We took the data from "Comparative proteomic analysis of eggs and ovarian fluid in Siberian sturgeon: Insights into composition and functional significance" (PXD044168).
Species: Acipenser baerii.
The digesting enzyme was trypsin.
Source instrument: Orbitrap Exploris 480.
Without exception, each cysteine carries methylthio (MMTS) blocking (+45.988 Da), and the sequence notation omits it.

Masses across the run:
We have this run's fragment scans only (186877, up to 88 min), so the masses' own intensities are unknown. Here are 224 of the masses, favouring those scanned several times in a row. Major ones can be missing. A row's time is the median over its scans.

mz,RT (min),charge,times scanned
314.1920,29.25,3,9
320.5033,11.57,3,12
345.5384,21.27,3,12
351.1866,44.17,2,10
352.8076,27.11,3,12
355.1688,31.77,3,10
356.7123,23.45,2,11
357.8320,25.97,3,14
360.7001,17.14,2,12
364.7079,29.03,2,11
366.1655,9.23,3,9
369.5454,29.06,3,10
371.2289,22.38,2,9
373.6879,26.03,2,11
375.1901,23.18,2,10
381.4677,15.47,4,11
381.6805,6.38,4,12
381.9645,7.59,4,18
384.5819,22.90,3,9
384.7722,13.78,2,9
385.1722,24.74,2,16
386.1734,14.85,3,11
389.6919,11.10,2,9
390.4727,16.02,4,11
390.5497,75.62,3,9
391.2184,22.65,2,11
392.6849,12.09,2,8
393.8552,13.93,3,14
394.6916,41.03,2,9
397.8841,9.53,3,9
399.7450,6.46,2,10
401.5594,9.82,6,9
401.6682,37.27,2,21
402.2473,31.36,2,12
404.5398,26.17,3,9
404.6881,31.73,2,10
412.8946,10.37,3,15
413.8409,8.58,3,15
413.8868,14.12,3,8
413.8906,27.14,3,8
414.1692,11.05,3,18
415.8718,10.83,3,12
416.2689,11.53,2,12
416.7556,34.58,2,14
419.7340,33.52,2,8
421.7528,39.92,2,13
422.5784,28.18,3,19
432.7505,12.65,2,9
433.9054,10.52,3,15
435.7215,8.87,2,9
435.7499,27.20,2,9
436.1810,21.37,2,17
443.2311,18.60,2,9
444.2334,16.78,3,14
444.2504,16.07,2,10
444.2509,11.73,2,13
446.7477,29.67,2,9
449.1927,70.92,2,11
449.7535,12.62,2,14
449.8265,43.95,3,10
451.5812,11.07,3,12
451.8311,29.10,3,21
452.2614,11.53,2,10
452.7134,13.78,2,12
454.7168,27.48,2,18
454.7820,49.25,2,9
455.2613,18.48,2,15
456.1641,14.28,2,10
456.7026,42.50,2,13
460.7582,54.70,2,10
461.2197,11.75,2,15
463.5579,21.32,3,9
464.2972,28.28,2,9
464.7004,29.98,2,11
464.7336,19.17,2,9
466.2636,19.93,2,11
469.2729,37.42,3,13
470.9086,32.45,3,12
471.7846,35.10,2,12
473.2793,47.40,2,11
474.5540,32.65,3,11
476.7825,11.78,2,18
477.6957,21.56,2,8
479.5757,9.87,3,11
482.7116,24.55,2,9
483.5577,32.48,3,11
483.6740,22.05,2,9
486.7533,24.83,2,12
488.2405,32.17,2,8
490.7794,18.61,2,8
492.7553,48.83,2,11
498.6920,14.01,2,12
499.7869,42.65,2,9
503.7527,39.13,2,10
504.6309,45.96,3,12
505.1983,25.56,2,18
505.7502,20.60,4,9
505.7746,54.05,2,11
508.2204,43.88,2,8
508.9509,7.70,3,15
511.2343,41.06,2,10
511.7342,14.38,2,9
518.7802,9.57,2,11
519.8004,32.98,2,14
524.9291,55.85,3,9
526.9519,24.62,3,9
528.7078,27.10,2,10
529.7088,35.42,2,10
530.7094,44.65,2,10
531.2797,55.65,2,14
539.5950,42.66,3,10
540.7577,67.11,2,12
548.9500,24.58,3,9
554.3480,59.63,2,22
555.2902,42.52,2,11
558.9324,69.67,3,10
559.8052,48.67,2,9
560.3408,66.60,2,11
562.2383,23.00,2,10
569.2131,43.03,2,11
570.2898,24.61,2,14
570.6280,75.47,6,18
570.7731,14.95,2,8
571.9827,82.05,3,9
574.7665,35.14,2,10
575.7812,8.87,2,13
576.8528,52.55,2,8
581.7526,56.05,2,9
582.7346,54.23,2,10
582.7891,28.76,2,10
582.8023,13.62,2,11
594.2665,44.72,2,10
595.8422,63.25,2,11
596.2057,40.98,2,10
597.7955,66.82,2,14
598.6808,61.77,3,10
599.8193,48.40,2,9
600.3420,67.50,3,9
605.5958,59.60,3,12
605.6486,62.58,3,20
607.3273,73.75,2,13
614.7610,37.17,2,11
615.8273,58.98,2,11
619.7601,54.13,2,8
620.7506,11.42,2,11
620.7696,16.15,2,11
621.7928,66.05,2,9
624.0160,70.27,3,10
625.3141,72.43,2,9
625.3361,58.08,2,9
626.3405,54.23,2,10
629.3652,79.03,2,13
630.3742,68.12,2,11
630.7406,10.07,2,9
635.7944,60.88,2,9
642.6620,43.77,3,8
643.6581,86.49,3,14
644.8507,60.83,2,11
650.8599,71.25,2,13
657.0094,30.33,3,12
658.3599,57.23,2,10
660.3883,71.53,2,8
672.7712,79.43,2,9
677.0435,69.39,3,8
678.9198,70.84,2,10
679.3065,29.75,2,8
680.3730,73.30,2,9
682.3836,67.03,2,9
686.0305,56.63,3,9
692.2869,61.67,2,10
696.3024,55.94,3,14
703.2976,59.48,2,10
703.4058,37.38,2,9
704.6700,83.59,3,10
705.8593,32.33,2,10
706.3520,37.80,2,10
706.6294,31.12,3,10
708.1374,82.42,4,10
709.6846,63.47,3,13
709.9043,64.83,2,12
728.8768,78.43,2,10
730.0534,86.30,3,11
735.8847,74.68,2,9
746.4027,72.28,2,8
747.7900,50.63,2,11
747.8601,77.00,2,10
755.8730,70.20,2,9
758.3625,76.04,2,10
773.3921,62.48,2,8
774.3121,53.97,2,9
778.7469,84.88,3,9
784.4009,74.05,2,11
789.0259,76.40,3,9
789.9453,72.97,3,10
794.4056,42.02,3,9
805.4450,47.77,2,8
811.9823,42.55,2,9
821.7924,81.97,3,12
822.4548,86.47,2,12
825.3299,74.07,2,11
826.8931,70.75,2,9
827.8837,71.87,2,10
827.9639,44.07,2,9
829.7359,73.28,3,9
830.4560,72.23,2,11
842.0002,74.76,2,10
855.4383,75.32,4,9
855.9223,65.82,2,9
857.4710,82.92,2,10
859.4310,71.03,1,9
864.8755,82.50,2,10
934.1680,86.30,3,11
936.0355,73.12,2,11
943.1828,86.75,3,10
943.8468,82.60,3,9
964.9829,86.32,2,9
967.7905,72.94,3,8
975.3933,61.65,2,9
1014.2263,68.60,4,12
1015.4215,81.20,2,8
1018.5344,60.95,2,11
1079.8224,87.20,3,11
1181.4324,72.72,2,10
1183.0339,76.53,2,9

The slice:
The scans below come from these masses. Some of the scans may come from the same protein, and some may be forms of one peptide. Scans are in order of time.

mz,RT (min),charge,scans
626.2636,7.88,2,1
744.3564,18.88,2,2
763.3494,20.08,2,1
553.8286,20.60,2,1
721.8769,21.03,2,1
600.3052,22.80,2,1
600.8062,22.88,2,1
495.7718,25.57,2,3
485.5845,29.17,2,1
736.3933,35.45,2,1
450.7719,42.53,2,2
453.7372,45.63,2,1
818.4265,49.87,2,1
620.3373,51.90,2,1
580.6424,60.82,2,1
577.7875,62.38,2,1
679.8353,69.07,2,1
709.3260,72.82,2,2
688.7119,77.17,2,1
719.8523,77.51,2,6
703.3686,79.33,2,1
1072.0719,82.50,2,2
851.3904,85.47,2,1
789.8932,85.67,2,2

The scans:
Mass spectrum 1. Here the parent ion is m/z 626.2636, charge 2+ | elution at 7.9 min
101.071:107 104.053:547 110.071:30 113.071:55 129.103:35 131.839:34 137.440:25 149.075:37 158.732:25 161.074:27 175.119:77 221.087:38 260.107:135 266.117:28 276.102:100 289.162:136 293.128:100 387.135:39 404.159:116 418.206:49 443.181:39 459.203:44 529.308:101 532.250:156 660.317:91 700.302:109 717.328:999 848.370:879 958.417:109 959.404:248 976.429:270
Annotation:
y6	717.33
y7	848.37
imm M	104.05
y8	976.43
y8-NH3	959.40
y4	532.25
y2	289.16
internal MQ	260.11
b4	404.16
y8-H2O	958.42
y6-NH3	700.30
imm Q	101.07
b3	276.10
y1	175.12
y3	418.21
b4-NH3	387.14
Likeliest peptide: SGMQMGQNENR, confident, 99%
From: Intracellular hyaluronan-binding protein 4-like (HABP4, A0AAD8LVU1, Acipenser oxyrinchus)

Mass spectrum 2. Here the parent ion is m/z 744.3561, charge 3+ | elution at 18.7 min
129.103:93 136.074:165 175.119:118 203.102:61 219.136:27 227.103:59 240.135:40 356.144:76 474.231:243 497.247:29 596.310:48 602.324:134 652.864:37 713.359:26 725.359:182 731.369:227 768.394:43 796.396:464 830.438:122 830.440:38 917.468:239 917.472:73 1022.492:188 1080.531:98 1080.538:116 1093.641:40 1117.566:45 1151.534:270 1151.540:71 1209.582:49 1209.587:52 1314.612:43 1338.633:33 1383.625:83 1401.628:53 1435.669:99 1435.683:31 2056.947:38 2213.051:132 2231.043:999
Annotation:
b7	796.40
b10	1151.53
y4	474.23
y8	917.47
y6	731.37
b9	1022.49
b6	725.36
imm Y	136.07
y5	602.32
y7	830.44
y1	175.12
y12	1435.67
y9	1080.53
b12-H2O	1383.63
internal PEE	356.14
internal PE	227.10
b12	1401.63
y10	1209.58
b5	596.31
b18	2056.95
b4	497.25
y6-H2O	713.36
Likeliest peptide: RPNEVEAPEEYSVEKPSDR, confident, 99%
From: Intracellular hyaluronan-binding protein 4-like (HABP4, A0AAD8LVU1, Acipenser oxyrinchus)

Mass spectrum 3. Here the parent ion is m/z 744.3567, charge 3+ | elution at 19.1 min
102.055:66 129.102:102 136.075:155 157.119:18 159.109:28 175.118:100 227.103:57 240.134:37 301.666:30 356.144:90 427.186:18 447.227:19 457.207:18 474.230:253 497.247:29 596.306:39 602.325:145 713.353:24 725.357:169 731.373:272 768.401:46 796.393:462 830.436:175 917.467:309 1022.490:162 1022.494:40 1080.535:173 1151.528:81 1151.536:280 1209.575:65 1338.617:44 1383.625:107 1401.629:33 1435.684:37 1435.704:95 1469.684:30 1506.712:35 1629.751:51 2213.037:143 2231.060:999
The same precursor as scan 2 and at about the same time. Recurring here: scan 2's y1, y4, y5, y6, y7, y8, y9 and y10.
Annotation:
parent	2231.06
b7	796.39
y8	917.47
b10	1151.54
y6	731.37
y4	474.23
y7	830.44
y9	1080.54
b6	725.36
b9	1022.49
imm Y	136.08
y5	602.33
b12-H2O	1383.63
y1	175.12
internal PEE	356.14
imm E	102.06
y10	1209.58
internal PE	227.10
b14	1629.75
a7	768.40
y11	1338.62
y13	1506.71
b12	1401.63
y5++	301.67
b4	497.25
y6-H2O	713.35
b8++	447.23
y4-NH3	457.21
internal EAPE	427.19
Likeliest peptide: RPNEVEAPEEYSVEKPSDR, confident, 99%
From: Intracellular hyaluronan-binding protein 4-like (HABP4, A0AAD8LVU1, Acipenser oxyrinchus)

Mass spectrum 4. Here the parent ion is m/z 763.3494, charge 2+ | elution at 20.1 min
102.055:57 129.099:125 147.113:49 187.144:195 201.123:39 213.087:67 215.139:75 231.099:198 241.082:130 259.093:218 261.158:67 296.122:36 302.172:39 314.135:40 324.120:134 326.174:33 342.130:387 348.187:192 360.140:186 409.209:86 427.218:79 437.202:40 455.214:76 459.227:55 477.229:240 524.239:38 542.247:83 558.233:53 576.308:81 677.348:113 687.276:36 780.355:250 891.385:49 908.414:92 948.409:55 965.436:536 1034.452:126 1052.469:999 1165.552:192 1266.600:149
Annotation:
y11	1052.47
y10	965.44
b3-H2O	342.13
internal EE	259.09
b2	231.10
y12	1165.55
b3	360.14
internal EE-H2O	241.08
y11-H2O	1034.45
y9	908.41
b5-H2O	542.25
b4-H2O	455.21
b2-H2O	213.09
imm E	102.06
y10-NH3	948.41
y1	147.11
y9-NH3	891.39
internal LS	201.12
Likeliest peptide: TEELSGADGEGKGM(+15.99)K selected as M+1, fairly confident, 90%
From: Neuroblast differentiation-associated protein AHNAK (EOD39_0926, A0A444UJE3, Acipenser ruthenus)

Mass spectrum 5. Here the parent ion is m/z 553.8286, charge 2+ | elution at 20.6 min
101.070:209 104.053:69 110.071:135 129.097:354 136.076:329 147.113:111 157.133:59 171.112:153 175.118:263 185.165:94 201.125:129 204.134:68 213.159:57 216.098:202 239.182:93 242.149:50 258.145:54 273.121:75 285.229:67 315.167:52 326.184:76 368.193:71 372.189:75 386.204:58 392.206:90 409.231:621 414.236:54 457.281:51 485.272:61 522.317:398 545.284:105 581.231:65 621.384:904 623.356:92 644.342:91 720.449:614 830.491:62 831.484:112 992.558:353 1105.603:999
Annotation:
y5	621.38
y3	409.23
y6	720.45
y4	522.32
y9	992.56
y1	175.12
imm Q	101.07
internal SQ	216.10
b2	171.11
imm H	110.07
y7-NH3	831.48
internal VI-CO	185.17
y3-NH3	392.21
internal GSQ	273.12
internal GSQV	372.19
b4-H2O	368.19
b5	485.27
b4	386.20
internal VI	213.16
internal SQVV	414.24
b3	258.15
internal SQV	315.17
Likeliest peptide: IGSQVVIPHR selected as M+1, confident, 99%
From: NADH dehydrogenase [ubiquinone] 1 alpha subcomplex subunit 9, mitochondrial (EOD39_4131, A0A444UJM4, Acipenser ruthenus)

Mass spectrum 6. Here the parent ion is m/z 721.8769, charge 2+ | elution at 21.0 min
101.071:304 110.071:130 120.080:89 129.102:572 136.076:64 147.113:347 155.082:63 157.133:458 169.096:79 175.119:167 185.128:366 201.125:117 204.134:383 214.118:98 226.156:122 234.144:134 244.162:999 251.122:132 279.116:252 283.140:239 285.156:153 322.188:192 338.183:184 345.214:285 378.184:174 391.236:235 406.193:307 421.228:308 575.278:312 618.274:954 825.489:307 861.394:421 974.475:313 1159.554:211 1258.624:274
Annotation:
y6	618.27
y1-H2O	129.10
a2	157.13
y8	861.39
y2	204.13
b2	185.13
y1	147.11
y9	974.48
b8	825.49
y4	406.19
y12	1258.62
y11	1159.55
internal VNA	285.16
internal VN	214.12
Likeliest peptide: AIVNAIKDPDSN(+0.98)GK, confident, 98%
From: NADH dehydrogenase [ubiquinone] 1 alpha subcomplex subunit 9, mitochondrial (EOD39_4131, A0A444UJM4, Acipenser ruthenus)

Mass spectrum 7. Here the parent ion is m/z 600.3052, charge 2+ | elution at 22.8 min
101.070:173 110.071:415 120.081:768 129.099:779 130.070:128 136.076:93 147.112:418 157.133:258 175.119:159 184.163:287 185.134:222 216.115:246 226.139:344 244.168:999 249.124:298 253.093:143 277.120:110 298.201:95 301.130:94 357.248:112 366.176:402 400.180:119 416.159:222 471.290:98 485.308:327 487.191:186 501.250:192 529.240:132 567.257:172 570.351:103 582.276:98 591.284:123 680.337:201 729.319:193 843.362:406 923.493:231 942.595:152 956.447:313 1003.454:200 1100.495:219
Annotation:
y2	244.17
imm F	120.08
y1	147.11
imm H	110.07
b7	843.36
b8	956.45
a2	249.12
y8	923.49
b6	729.32
y3	357.25
b2	277.12
y5	570.35
y4	471.29
Likeliest peptide: FEDTHVNIPK, confident, 99%
From: NADH dehydrogenase [ubiquinone] 1 alpha subcomplex subunit 9, mitochondrial (EOD39_4131, A0A444UJM4, Acipenser ruthenus)

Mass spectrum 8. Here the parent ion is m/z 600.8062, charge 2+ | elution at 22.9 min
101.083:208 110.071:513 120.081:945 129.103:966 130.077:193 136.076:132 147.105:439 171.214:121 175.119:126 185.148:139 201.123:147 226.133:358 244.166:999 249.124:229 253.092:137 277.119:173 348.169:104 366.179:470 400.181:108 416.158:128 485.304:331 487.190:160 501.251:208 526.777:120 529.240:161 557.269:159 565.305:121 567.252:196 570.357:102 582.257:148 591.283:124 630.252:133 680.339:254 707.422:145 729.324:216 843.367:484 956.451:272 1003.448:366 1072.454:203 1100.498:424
Annotation:
y2	244.17
y1-H2O	129.10
imm F	120.08
imm H	110.07
b7	843.37
b8	956.45
a2	249.12
b6	729.32
b2	277.12
y6	707.42
b5	630.25
y9++	526.78
y5	570.36
Likeliest peptide: FEDTHVNIPK selected as M+1, confident, 99%
From: NADH dehydrogenase [ubiquinone] 1 alpha subcomplex subunit 9, mitochondrial (EOD39_4131, A0A444UJM4, Acipenser ruthenus)

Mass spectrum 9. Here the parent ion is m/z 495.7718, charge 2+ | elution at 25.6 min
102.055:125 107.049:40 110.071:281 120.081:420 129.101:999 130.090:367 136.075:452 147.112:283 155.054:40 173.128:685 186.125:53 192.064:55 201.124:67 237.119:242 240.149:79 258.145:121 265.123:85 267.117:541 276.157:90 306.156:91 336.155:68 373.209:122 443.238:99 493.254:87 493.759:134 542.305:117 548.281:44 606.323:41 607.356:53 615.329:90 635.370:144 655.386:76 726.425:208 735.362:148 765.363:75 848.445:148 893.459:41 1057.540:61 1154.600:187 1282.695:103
Annotation:
imm Y	136.08
a2	237.12
y7	726.43
y5	542.31
y4	443.24
b2	265.12
y6	655.39
b3	336.16
Likeliest peptide: TYALVGPNR, confident, 98%
From: NADH dehydrogenase [ubiquinone] 1 alpha subcomplex subunit 9, mitochondrial (EOD39_4131, A0A444UJM4, Acipenser ruthenus)

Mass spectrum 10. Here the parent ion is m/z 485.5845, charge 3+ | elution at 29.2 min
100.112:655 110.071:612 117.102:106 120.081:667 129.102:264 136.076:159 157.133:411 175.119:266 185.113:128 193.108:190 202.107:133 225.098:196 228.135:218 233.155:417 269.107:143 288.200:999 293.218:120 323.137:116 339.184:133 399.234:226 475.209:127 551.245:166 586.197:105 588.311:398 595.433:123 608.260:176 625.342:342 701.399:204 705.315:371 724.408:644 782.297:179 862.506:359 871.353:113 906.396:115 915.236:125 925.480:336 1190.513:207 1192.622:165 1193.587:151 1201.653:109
Annotation:
y2	288.20
imm F	120.08
imm H	110.07
y5	588.31
y8	925.48
y1	175.12
y6	701.40
y10	1193.59
Likeliest peptide: FIHMSHLNADIR selected as M+1, confident, 99%
From: NADH dehydrogenase [ubiquinone] 1 alpha subcomplex subunit 9, mitochondrial (EOD39_4131, A0A444UJM4, Acipenser ruthenus)

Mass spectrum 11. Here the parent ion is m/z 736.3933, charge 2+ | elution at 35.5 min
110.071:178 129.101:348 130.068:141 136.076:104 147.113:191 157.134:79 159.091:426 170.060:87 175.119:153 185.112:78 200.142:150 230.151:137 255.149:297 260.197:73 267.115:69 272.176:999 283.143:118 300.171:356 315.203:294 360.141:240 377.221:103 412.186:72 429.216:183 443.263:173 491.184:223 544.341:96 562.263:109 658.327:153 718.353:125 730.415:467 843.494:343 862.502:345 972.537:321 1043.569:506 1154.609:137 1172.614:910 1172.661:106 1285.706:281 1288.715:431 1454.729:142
Annotation:
a2	272.18
y11	1172.61
y10	1043.57
y7	730.42
imm W	159.09
b2	300.17
y1-H2O	129.10
y8	843.49
y9	972.54
y3	315.20
y12	1285.71
y1	147.11
b3	429.22
internal TK	230.15
y11-H2O	1154.61
y5	544.34
Likeliest peptide: WLEAELGETKPAK, confident, 99%
From: NADH dehydrogenase [ubiquinone] 1 alpha subcomplex subunit 9, mitochondrial (EOD39_4131, A0A444UJM4, Acipenser ruthenus)

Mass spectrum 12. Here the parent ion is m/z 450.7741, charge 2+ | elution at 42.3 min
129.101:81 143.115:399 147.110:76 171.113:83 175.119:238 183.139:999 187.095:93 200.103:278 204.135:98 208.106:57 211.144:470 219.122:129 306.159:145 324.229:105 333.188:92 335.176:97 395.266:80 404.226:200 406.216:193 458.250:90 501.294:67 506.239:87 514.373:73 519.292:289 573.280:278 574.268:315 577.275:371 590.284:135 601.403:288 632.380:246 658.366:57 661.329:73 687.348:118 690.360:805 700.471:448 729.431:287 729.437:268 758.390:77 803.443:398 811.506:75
Annotation:
a2	143.12
y5	519.29
y7	729.43
y6	632.38
y4	406.22
internal PLI	324.23
y2	204.14
y3	335.18
b2	171.11
y1-H2O	129.10
internal PLIA	395.27
y1	147.11
Likeliest peptide: AVPLIAMGK selected as M+1, confident, 99%
From: NADH dehydrogenase [ubiquinone] 1 alpha subcomplex subunit 9, mitochondrial (EOD39_4131, A0A444UJM4, Acipenser ruthenus)

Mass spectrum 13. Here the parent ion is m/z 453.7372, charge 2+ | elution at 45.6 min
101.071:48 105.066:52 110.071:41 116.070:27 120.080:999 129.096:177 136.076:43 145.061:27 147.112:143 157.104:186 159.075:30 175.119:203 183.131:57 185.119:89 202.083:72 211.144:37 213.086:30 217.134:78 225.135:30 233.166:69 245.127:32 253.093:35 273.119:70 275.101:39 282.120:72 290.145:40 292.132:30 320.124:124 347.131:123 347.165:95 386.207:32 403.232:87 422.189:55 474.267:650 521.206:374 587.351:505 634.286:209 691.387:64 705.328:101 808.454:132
Annotation:
imm F	120.08
y4	474.27
y5	587.35
y1	175.12
b3	320.12
y3	403.23
y2-NH3	273.12
y2	290.15
y3-NH3	386.21
a3	292.13
a2	145.06
Likeliest peptide: DGFIALDR, confident, 99%
From: ATP-dependent RNA helicase (DDX1, A0AAD8GCG1, Acipenser oxyrinchus)

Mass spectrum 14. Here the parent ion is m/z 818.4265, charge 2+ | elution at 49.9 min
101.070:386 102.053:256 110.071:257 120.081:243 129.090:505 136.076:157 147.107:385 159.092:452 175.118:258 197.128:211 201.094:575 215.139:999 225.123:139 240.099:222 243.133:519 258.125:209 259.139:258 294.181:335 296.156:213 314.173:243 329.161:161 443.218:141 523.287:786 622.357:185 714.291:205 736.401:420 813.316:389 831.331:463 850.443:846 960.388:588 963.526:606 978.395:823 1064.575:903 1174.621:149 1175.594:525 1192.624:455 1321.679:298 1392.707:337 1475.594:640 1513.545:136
Annotation:
a2	215.14
y9	1064.58
y7	850.44
y4	523.29
y8	963.53
y10-NH3	1175.59
b2	243.13
y10	1192.62
y6	736.40
imm Q	101.07
y12	1392.71
y2	294.18
y11	1321.68
imm F	120.08
b3	314.17
y5	622.36
y10-H2O	1174.62
b4	443.22
b2-H2O	225.12
Likeliest peptide: ELAEQTLNNVTQFK selected as M+1, confident, 99%
From: ATP-dependent RNA helicase (DDX1, A0AAD8GCG1, Acipenser oxyrinchus)

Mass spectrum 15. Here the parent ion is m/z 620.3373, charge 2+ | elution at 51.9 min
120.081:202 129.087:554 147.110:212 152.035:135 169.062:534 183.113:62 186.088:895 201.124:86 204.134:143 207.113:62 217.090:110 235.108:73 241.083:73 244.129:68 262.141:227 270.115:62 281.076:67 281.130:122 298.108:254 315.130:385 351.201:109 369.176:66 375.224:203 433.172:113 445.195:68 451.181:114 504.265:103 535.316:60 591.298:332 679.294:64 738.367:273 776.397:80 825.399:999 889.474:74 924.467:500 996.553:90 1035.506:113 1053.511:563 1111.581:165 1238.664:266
Annotation:
y1	147.11
imm F	120.08
y11	1111.58
y2	204.13
y3	351.20
y10	996.55
b8	776.40
b9	889.47
b2	244.13
y5	535.32
Likeliest peptide: KN(+0.98)GFASVALFGK, fairly confident, 85%
From: Neuroblast differentiation-associated protein AHNAK (EOD39_0926, A0A444UJE3, Acipenser ruthenus)

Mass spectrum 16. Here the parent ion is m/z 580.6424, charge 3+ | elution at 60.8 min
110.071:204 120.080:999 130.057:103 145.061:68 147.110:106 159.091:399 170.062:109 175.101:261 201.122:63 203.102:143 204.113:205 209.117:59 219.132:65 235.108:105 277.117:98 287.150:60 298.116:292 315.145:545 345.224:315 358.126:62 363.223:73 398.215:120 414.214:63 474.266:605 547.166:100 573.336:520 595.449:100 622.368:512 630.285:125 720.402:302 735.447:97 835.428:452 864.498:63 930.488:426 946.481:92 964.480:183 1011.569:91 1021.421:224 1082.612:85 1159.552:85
Annotation:
imm F	120.08
y5	622.37
imm H	110.07
y1	147.11
y6	735.45
y8	1011.57
y9	1082.61
b2	145.06
y7	864.50
Likeliest peptide: SGNDLGLAFEIPQHLK selected as M+1, fairly confident, 90%
From: ATP-dependent RNA helicase (DDX1, A0AAD8GCG1, Acipenser oxyrinchus)

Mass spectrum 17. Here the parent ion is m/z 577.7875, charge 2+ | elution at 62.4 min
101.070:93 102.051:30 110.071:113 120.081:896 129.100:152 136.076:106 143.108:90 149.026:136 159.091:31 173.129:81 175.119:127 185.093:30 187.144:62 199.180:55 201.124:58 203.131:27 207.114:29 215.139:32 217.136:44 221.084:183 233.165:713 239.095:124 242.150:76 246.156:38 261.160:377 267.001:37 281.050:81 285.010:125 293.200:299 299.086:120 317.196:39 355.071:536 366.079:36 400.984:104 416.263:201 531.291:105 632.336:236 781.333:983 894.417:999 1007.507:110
Annotation:
y8	894.42
y7	781.33
imm F	120.08
a2	233.17
b2	261.16
y6	632.34
y4	416.26
y1	175.12
y9	1007.51
y5	531.29
internal VAA	242.15
y3	317.20
y2	246.16
internal CTD	366.08
Likeliest peptide: FLICTDVAAR, confident, 99%
From: ATP-dependent RNA helicase (DDX1, A0AAD8GCG1, Acipenser oxyrinchus)

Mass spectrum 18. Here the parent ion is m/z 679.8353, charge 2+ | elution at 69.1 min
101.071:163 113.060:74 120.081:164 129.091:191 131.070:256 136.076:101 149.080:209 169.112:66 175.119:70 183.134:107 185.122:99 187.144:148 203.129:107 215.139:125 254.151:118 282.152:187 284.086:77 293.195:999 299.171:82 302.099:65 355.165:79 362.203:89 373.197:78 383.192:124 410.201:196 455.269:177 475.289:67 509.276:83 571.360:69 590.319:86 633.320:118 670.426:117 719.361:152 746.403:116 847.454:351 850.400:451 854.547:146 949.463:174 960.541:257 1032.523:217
Annotation:
y7	850.40
b4	410.20
y8	949.46
imm Q	101.07
y6	719.36
a3	254.15
y3	362.20
y5	590.32
b5	509.28
internal AVQ	299.17
y4	475.29
Likeliest peptide: (-17.03)-QAVQVMEDLSQK, confident, 99%
From: Endophilin-A2 (EOD39_20032, A0A444UWJ0, Acipenser ruthenus)

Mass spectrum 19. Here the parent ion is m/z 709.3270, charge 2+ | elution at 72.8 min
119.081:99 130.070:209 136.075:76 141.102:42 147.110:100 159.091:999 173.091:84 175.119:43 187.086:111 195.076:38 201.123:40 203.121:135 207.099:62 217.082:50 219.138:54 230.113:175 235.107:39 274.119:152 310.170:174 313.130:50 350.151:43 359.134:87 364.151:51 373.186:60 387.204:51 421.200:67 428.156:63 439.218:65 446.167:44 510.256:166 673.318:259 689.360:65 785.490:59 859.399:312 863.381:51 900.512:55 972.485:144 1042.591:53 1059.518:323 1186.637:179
Annotation:
imm W	159.09
y8	1059.52
y6	859.40
y5	673.32
y4	510.26
internal WS	274.12
y7	972.49
y1	147.11
b3	359.13
imm Y	136.08
y3	439.22
b4-H2O	428.16
internal YAE	364.15
internal WSL	387.20
b4	446.17
internal WY	350.15
internal SL	201.12
internal YA	235.11
Likeliest peptide: DGWSLWYAEYK, confident, 99%
From: Neuroblast differentiation-associated protein AHNAK (EOD39_0926, A0A444UJE3, Acipenser ruthenus)

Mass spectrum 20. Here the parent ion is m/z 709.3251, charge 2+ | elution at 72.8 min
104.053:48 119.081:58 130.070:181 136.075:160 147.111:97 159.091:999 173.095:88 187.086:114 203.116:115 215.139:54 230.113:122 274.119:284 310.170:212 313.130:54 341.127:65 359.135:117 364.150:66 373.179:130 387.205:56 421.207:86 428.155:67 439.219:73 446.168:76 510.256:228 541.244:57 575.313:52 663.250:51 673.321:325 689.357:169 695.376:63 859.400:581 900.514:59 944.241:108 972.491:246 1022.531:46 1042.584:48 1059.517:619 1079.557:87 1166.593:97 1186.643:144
Same precursor as scan 19 and at about the same time. Shared peaks include scan 19's b4, y1, y3, y4, y5, y6, y7 and y8.
Annotation:
imm W	159.09
y8	1059.52
y6	859.40
y5	673.32
internal WS	274.12
y7	972.49
y4	510.26
imm Y	136.08
b3	359.14
y1	147.11
y3-H2O	421.21
b4	446.17
y3	439.22
b4-H2O	428.16
internal YAE	364.15
b3-H2O	341.13
b5-H2O	541.24
internal WSL	387.21
Likeliest peptide: DGWSLWYAEYK, confident, 99%
From: Neuroblast differentiation-associated protein AHNAK (EOD39_0926, A0A444UJE3, Acipenser ruthenus)

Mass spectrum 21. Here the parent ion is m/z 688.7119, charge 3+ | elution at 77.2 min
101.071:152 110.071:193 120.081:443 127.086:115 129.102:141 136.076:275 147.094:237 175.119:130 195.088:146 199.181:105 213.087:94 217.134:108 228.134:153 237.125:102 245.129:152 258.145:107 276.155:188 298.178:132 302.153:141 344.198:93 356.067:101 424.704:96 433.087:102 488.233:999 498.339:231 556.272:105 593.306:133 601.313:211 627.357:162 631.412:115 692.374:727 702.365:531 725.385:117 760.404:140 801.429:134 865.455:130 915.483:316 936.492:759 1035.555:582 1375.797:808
Annotation:
y4	488.23
b9	936.49
b7	692.37
b10	1035.56
y6	702.37
imm F	120.08
y8	915.48
y5	601.31
imm H	110.07
y2	276.16
internal IN	228.13
internal PF	245.13
internal HG	195.09
y1-H2O	129.10
y7	801.43
b6	593.31
internal PF-CO	217.13
a3	258.15
internal PD	213.09
internal VPF	344.20
Likeliest peptide: GIDIHGVPFVINVTLPDEK selected as M+1, confident, 99%
From: ATP-dependent RNA helicase (DDX1, A0AAD8GCG1, Acipenser oxyrinchus)

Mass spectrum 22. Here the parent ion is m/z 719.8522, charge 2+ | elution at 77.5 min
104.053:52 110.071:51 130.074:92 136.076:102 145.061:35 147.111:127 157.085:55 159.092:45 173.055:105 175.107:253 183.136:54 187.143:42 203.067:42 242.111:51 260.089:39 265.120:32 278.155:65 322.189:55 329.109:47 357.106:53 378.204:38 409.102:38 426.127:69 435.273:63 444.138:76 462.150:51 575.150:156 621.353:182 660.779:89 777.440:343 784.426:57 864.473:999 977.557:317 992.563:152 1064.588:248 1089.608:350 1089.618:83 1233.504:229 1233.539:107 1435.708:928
Annotation:
y7	864.47
y6	777.44
y8	977.56
y9	1064.59
y4	621.35
b2	173.06
b5-H2O	444.14
y3	435.27
y2	322.19
b4-H2O	357.11
b5	462.15
imm W	159.09
internal DS	203.07
a3	260.09
a2	145.06
Likeliest peptide: DGDSSISGVWLFR, confident, 99%
From: Neuroblast differentiation-associated protein AHNAK (EOD39_0926, A0A444UJE3, Acipenser ruthenus)

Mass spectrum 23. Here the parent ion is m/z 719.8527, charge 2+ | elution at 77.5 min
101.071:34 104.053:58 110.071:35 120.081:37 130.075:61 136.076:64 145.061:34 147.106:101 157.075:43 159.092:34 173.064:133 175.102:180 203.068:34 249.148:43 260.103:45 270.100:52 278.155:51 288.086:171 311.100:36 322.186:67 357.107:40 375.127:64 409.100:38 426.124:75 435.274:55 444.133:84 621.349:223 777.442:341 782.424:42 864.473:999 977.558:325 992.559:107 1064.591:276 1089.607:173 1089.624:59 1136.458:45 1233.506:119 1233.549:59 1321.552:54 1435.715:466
Same precursor as scan 22 and at about the same time. The peaks in common include scan 22's y2, y3, y4, y6, y7, y8 and y9.
Annotation:
y7	864.47
y6	777.44
y8	977.56
y9	1064.59
y4	621.35
b3	288.09
b5-H2O	444.13
y2	322.19
y3	435.27
b4-H2O	357.11
imm F	120.08
internal DS	203.07
a2	145.06
imm W	159.09
Likeliest peptide: DGDSSISGVWLFR, confident, 99%
From: Neuroblast differentiation-associated protein AHNAK (EOD39_0926, A0A444UJE3, Acipenser ruthenus)

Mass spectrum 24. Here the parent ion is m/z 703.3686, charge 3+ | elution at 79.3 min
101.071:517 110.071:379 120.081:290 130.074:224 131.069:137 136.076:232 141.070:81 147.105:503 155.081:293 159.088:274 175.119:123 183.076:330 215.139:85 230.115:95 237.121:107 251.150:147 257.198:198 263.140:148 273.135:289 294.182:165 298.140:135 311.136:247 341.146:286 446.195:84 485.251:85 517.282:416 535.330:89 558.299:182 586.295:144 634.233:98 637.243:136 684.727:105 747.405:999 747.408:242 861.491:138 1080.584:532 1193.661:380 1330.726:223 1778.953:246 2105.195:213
Annotation:
y6	747.41
y9	1080.58
imm Q	101.07
y10	1193.66
imm H	110.07
b2-H2O	183.08
imm F	120.08
internal PDQ	341.15
b3-H2O	311.14
y15	1778.95
imm Y	136.08
y11	1330.73
y2	294.18
internal LH	251.15
internal QT	230.12
y4	535.33
internal SFLH	485.25
Likeliest peptide: EAQTSFLHLGYLPDQLFK selected as M+1, fairly confident, 90%
From: ATP-dependent RNA helicase (DDX1, A0AAD8GCG1, Acipenser oxyrinchus)

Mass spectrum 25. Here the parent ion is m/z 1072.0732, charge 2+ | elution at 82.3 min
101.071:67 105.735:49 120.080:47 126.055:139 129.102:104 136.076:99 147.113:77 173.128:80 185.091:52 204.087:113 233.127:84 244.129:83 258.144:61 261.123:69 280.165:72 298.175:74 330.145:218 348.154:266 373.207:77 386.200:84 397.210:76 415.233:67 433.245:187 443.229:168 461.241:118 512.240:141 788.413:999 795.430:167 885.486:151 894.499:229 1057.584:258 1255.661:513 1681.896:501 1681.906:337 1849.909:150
Annotation:
y7	788.41
b12	1255.66
y16	1681.90
b3	348.15
y10	1057.58
b3-H2O	330.15
a4	433.25
b4-H2O	443.23
b4	461.24
y1-H2O	129.10
imm Y	136.08
a2	233.13
y3-H2O	386.20
y1	147.11
internal PGLE	397.21
internal PSL	298.18
internal PSL-H2O	280.17
b2	261.12
imm Q	101.07
y2-NH3	258.14
internal PS	185.09
Likeliest peptide: YPSLPGLEDLGIVPTSVEQK selected as M+1, fairly confident, 90%
From: NADH dehydrogenase [ubiquinone] 1 alpha subcomplex subunit 9, mitochondrial (EOD39_4131, A0A444UJM4, Acipenser ruthenus)

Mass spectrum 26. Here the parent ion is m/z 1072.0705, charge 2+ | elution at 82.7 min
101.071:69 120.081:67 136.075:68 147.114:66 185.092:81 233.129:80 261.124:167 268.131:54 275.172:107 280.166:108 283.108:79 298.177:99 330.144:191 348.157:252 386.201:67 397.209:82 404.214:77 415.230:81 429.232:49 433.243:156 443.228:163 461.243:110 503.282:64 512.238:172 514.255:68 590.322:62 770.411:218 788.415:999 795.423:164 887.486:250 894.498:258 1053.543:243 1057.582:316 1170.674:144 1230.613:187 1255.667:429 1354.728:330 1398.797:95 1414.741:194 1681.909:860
Annotation:
y7	788.42
y16	1681.91
b12	1255.67
b13	1354.73
y10	1057.58
b3	348.16
y8	887.49
y7-H2O	770.41
y13	1414.74
b3-H2O	330.14
internal PGLED	512.24
b2	261.12
b4-H2O	443.23
a4	433.24
y11	1170.67
b4	461.24
internal PSL-H2O	280.17
y2	275.17
internal PSL	298.18
internal PGLE	397.21
internal PS	185.09
a2	233.13
y3	404.21
imm Q	101.07
imm Y	136.08
internal PTSVE	514.26
y3-H2O	386.20
y1	147.11
y4	503.28
y5	590.32
Likeliest peptide: YPSLPGLEDLGIVPTSVEQK selected as M+1, confident, 99%
From: NADH dehydrogenase [ubiquinone] 1 alpha subcomplex subunit 9, mitochondrial (EOD39_4131, A0A444UJM4, Acipenser ruthenus)

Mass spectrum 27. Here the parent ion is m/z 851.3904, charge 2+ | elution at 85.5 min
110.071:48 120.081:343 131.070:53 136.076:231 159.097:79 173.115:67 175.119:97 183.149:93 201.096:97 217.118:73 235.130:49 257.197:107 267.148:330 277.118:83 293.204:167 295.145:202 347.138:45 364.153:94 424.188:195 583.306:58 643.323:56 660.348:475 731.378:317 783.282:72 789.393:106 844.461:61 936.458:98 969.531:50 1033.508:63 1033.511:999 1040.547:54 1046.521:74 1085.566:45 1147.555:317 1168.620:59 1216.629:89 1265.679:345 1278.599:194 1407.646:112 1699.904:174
Annotation:
y8	1033.51
y5	660.35
imm F	120.08
a2	267.15
y9	1147.56
b2	295.15
b3	424.19
y10	1278.60
y11	1407.65
y6	789.39
y7	936.46
y1	175.12
internal FE	277.12
y5-NH3	643.32
Likeliest peptide: FFEMNPFEPWTTR, confident, 99%
From: NADH dehydrogenase [ubiquinone] 1 alpha subcomplex subunit 9, mitochondrial (EOD39_4131, A0A444UJM4, Acipenser ruthenus)

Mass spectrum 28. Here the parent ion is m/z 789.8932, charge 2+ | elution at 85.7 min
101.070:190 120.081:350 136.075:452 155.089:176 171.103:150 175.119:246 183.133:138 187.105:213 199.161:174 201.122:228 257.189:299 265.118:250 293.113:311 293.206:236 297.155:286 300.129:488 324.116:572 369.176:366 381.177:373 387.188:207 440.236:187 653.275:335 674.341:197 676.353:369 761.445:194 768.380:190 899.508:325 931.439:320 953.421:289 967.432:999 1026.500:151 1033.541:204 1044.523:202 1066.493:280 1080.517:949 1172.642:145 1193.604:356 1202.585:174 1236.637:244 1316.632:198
Annotation: nothing assigned
Likeliest peptide: unknown

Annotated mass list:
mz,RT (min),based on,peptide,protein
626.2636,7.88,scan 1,SGMQMGQNENR,HABP4
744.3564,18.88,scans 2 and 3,RPNEVEAPEEYSVEKPSDR,HABP4
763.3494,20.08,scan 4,TEELSGADGEGKGM(+15.99)K selected as M+1,Neuroblast differentiation-associated protein AHNAK (A0A444UJE3)
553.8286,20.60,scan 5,IGSQVVIPHR selected as M+1,"NADH dehydrogenase [ubiquinone] 1 alpha subcomplex subunit 9, mitochondrial (A0A444UJM4)"
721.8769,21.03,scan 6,AIVNAIKDPDSN(+0.98)GK,"NADH dehydrogenase [ubiquinone] 1 alpha subcomplex subunit 9, mitochondrial (A0A444UJM4)"
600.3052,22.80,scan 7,FEDTHVNIPK,"NADH dehydrogenase [ubiquinone] 1 alpha subcomplex subunit 9, mitochondrial (A0A444UJM4)"
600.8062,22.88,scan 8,FEDTHVNIPK selected as M+1,"NADH dehydrogenase [ubiquinone] 1 alpha subcomplex subunit 9, mitochondrial (A0A444UJM4)"
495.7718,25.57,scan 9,TYALVGPNR,"NADH dehydrogenase [ubiquinone] 1 alpha subcomplex subunit 9, mitochondrial (A0A444UJM4)"
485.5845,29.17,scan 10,FIHMSHLNADIR selected as M+1,"NADH dehydrogenase [ubiquinone] 1 alpha subcomplex subunit 9, mitochondrial (A0A444UJM4)"
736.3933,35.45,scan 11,WLEAELGETKPAK,"NADH dehydrogenase [ubiquinone] 1 alpha subcomplex subunit 9, mitochondrial (A0A444UJM4)"
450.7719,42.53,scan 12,AVPLIAMGK selected as M+1,"NADH dehydrogenase [ubiquinone] 1 alpha subcomplex subunit 9, mitochondrial (A0A444UJM4)"
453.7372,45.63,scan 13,DGFIALDR,DDX1
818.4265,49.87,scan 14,ELAEQTLNNVTQFK selected as M+1,DDX1
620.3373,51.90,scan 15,KN(+0.98)GFASVALFGK,Neuroblast differentiation-associated protein AHNAK (A0A444UJE3)
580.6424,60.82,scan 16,SGNDLGLAFEIPQHLK selected as M+1,DDX1
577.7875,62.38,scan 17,FLICTDVAAR,DDX1
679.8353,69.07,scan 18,(-17.03)-QAVQVMEDLSQK,Endophilin-A2 (A0A444UWJ0)
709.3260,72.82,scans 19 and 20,DGWSLWYAEYK,Neuroblast differentiation-associated protein AHNAK (A0A444UJE3)
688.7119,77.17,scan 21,GIDIHGVPFVINVTLPDEK selected as M+1,DDX1
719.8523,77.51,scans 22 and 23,DGDSSISGVWLFR,Neuroblast differentiation-associated protein AHNAK (A0A444UJE3)
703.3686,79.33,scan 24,EAQTSFLHLGYLPDQLFK selected as M+1,DDX1
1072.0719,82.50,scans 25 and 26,YPSLPGLEDLGIVPTSVEQK selected as M+1,"NADH dehydrogenase [ubiquinone] 1 alpha subcomplex subunit 9, mitochondrial (A0A444UJM4)"
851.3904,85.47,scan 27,FFEMNPFEPWTTR,"NADH dehydrogenase [ubiquinone] 1 alpha subcomplex subunit 9, mitochondrial (A0A444UJM4)"
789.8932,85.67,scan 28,unassigned,-

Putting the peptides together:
- Scans 1, 2 and 3: 2 peptides of Intracellular hyaluronan-binding protein 4-like (HABP4, A0AAD8LVU1, Acipenser oxyrinchus). These scans cover residues 99-109 and 128-146 of its 387 residues.
- Scans 4, 15, 19, 20, 22 and 23: 4 peptides of Neuroblast differentiation-associated protein AHNAK (EOD39_0926, A0A444UJE3, Acipenser ruthenus). These scans cover residues 288-298, 325-349 and 2661-2675 of its 2872 residues.
- Scans 5, 6, 7, 8, 9, 10, 11, 12, 25, 26 and 27: 9 peptides of NADH dehydrogenase [ubiquinone] 1 alpha subcomplex subunit 9, mitochondrial (EOD39_4131, A0A444UJM4, Acipenser ruthenus). These scans cover residues 78-87, 143-152, 166-177, 228-236, 251-273, 307-319, 332-351 and 364-376 of its 380 residues.
- Scans 13, 14, 16, 17, 21 and 24: 6 peptides of ATP-dependent RNA helicase (DDX1, A0AAD8GCG1, Acipenser oxyrinchus). These scans cover residues 202-217, 247-254, 291-304, 562-590 and 715-732 of its 734 residues.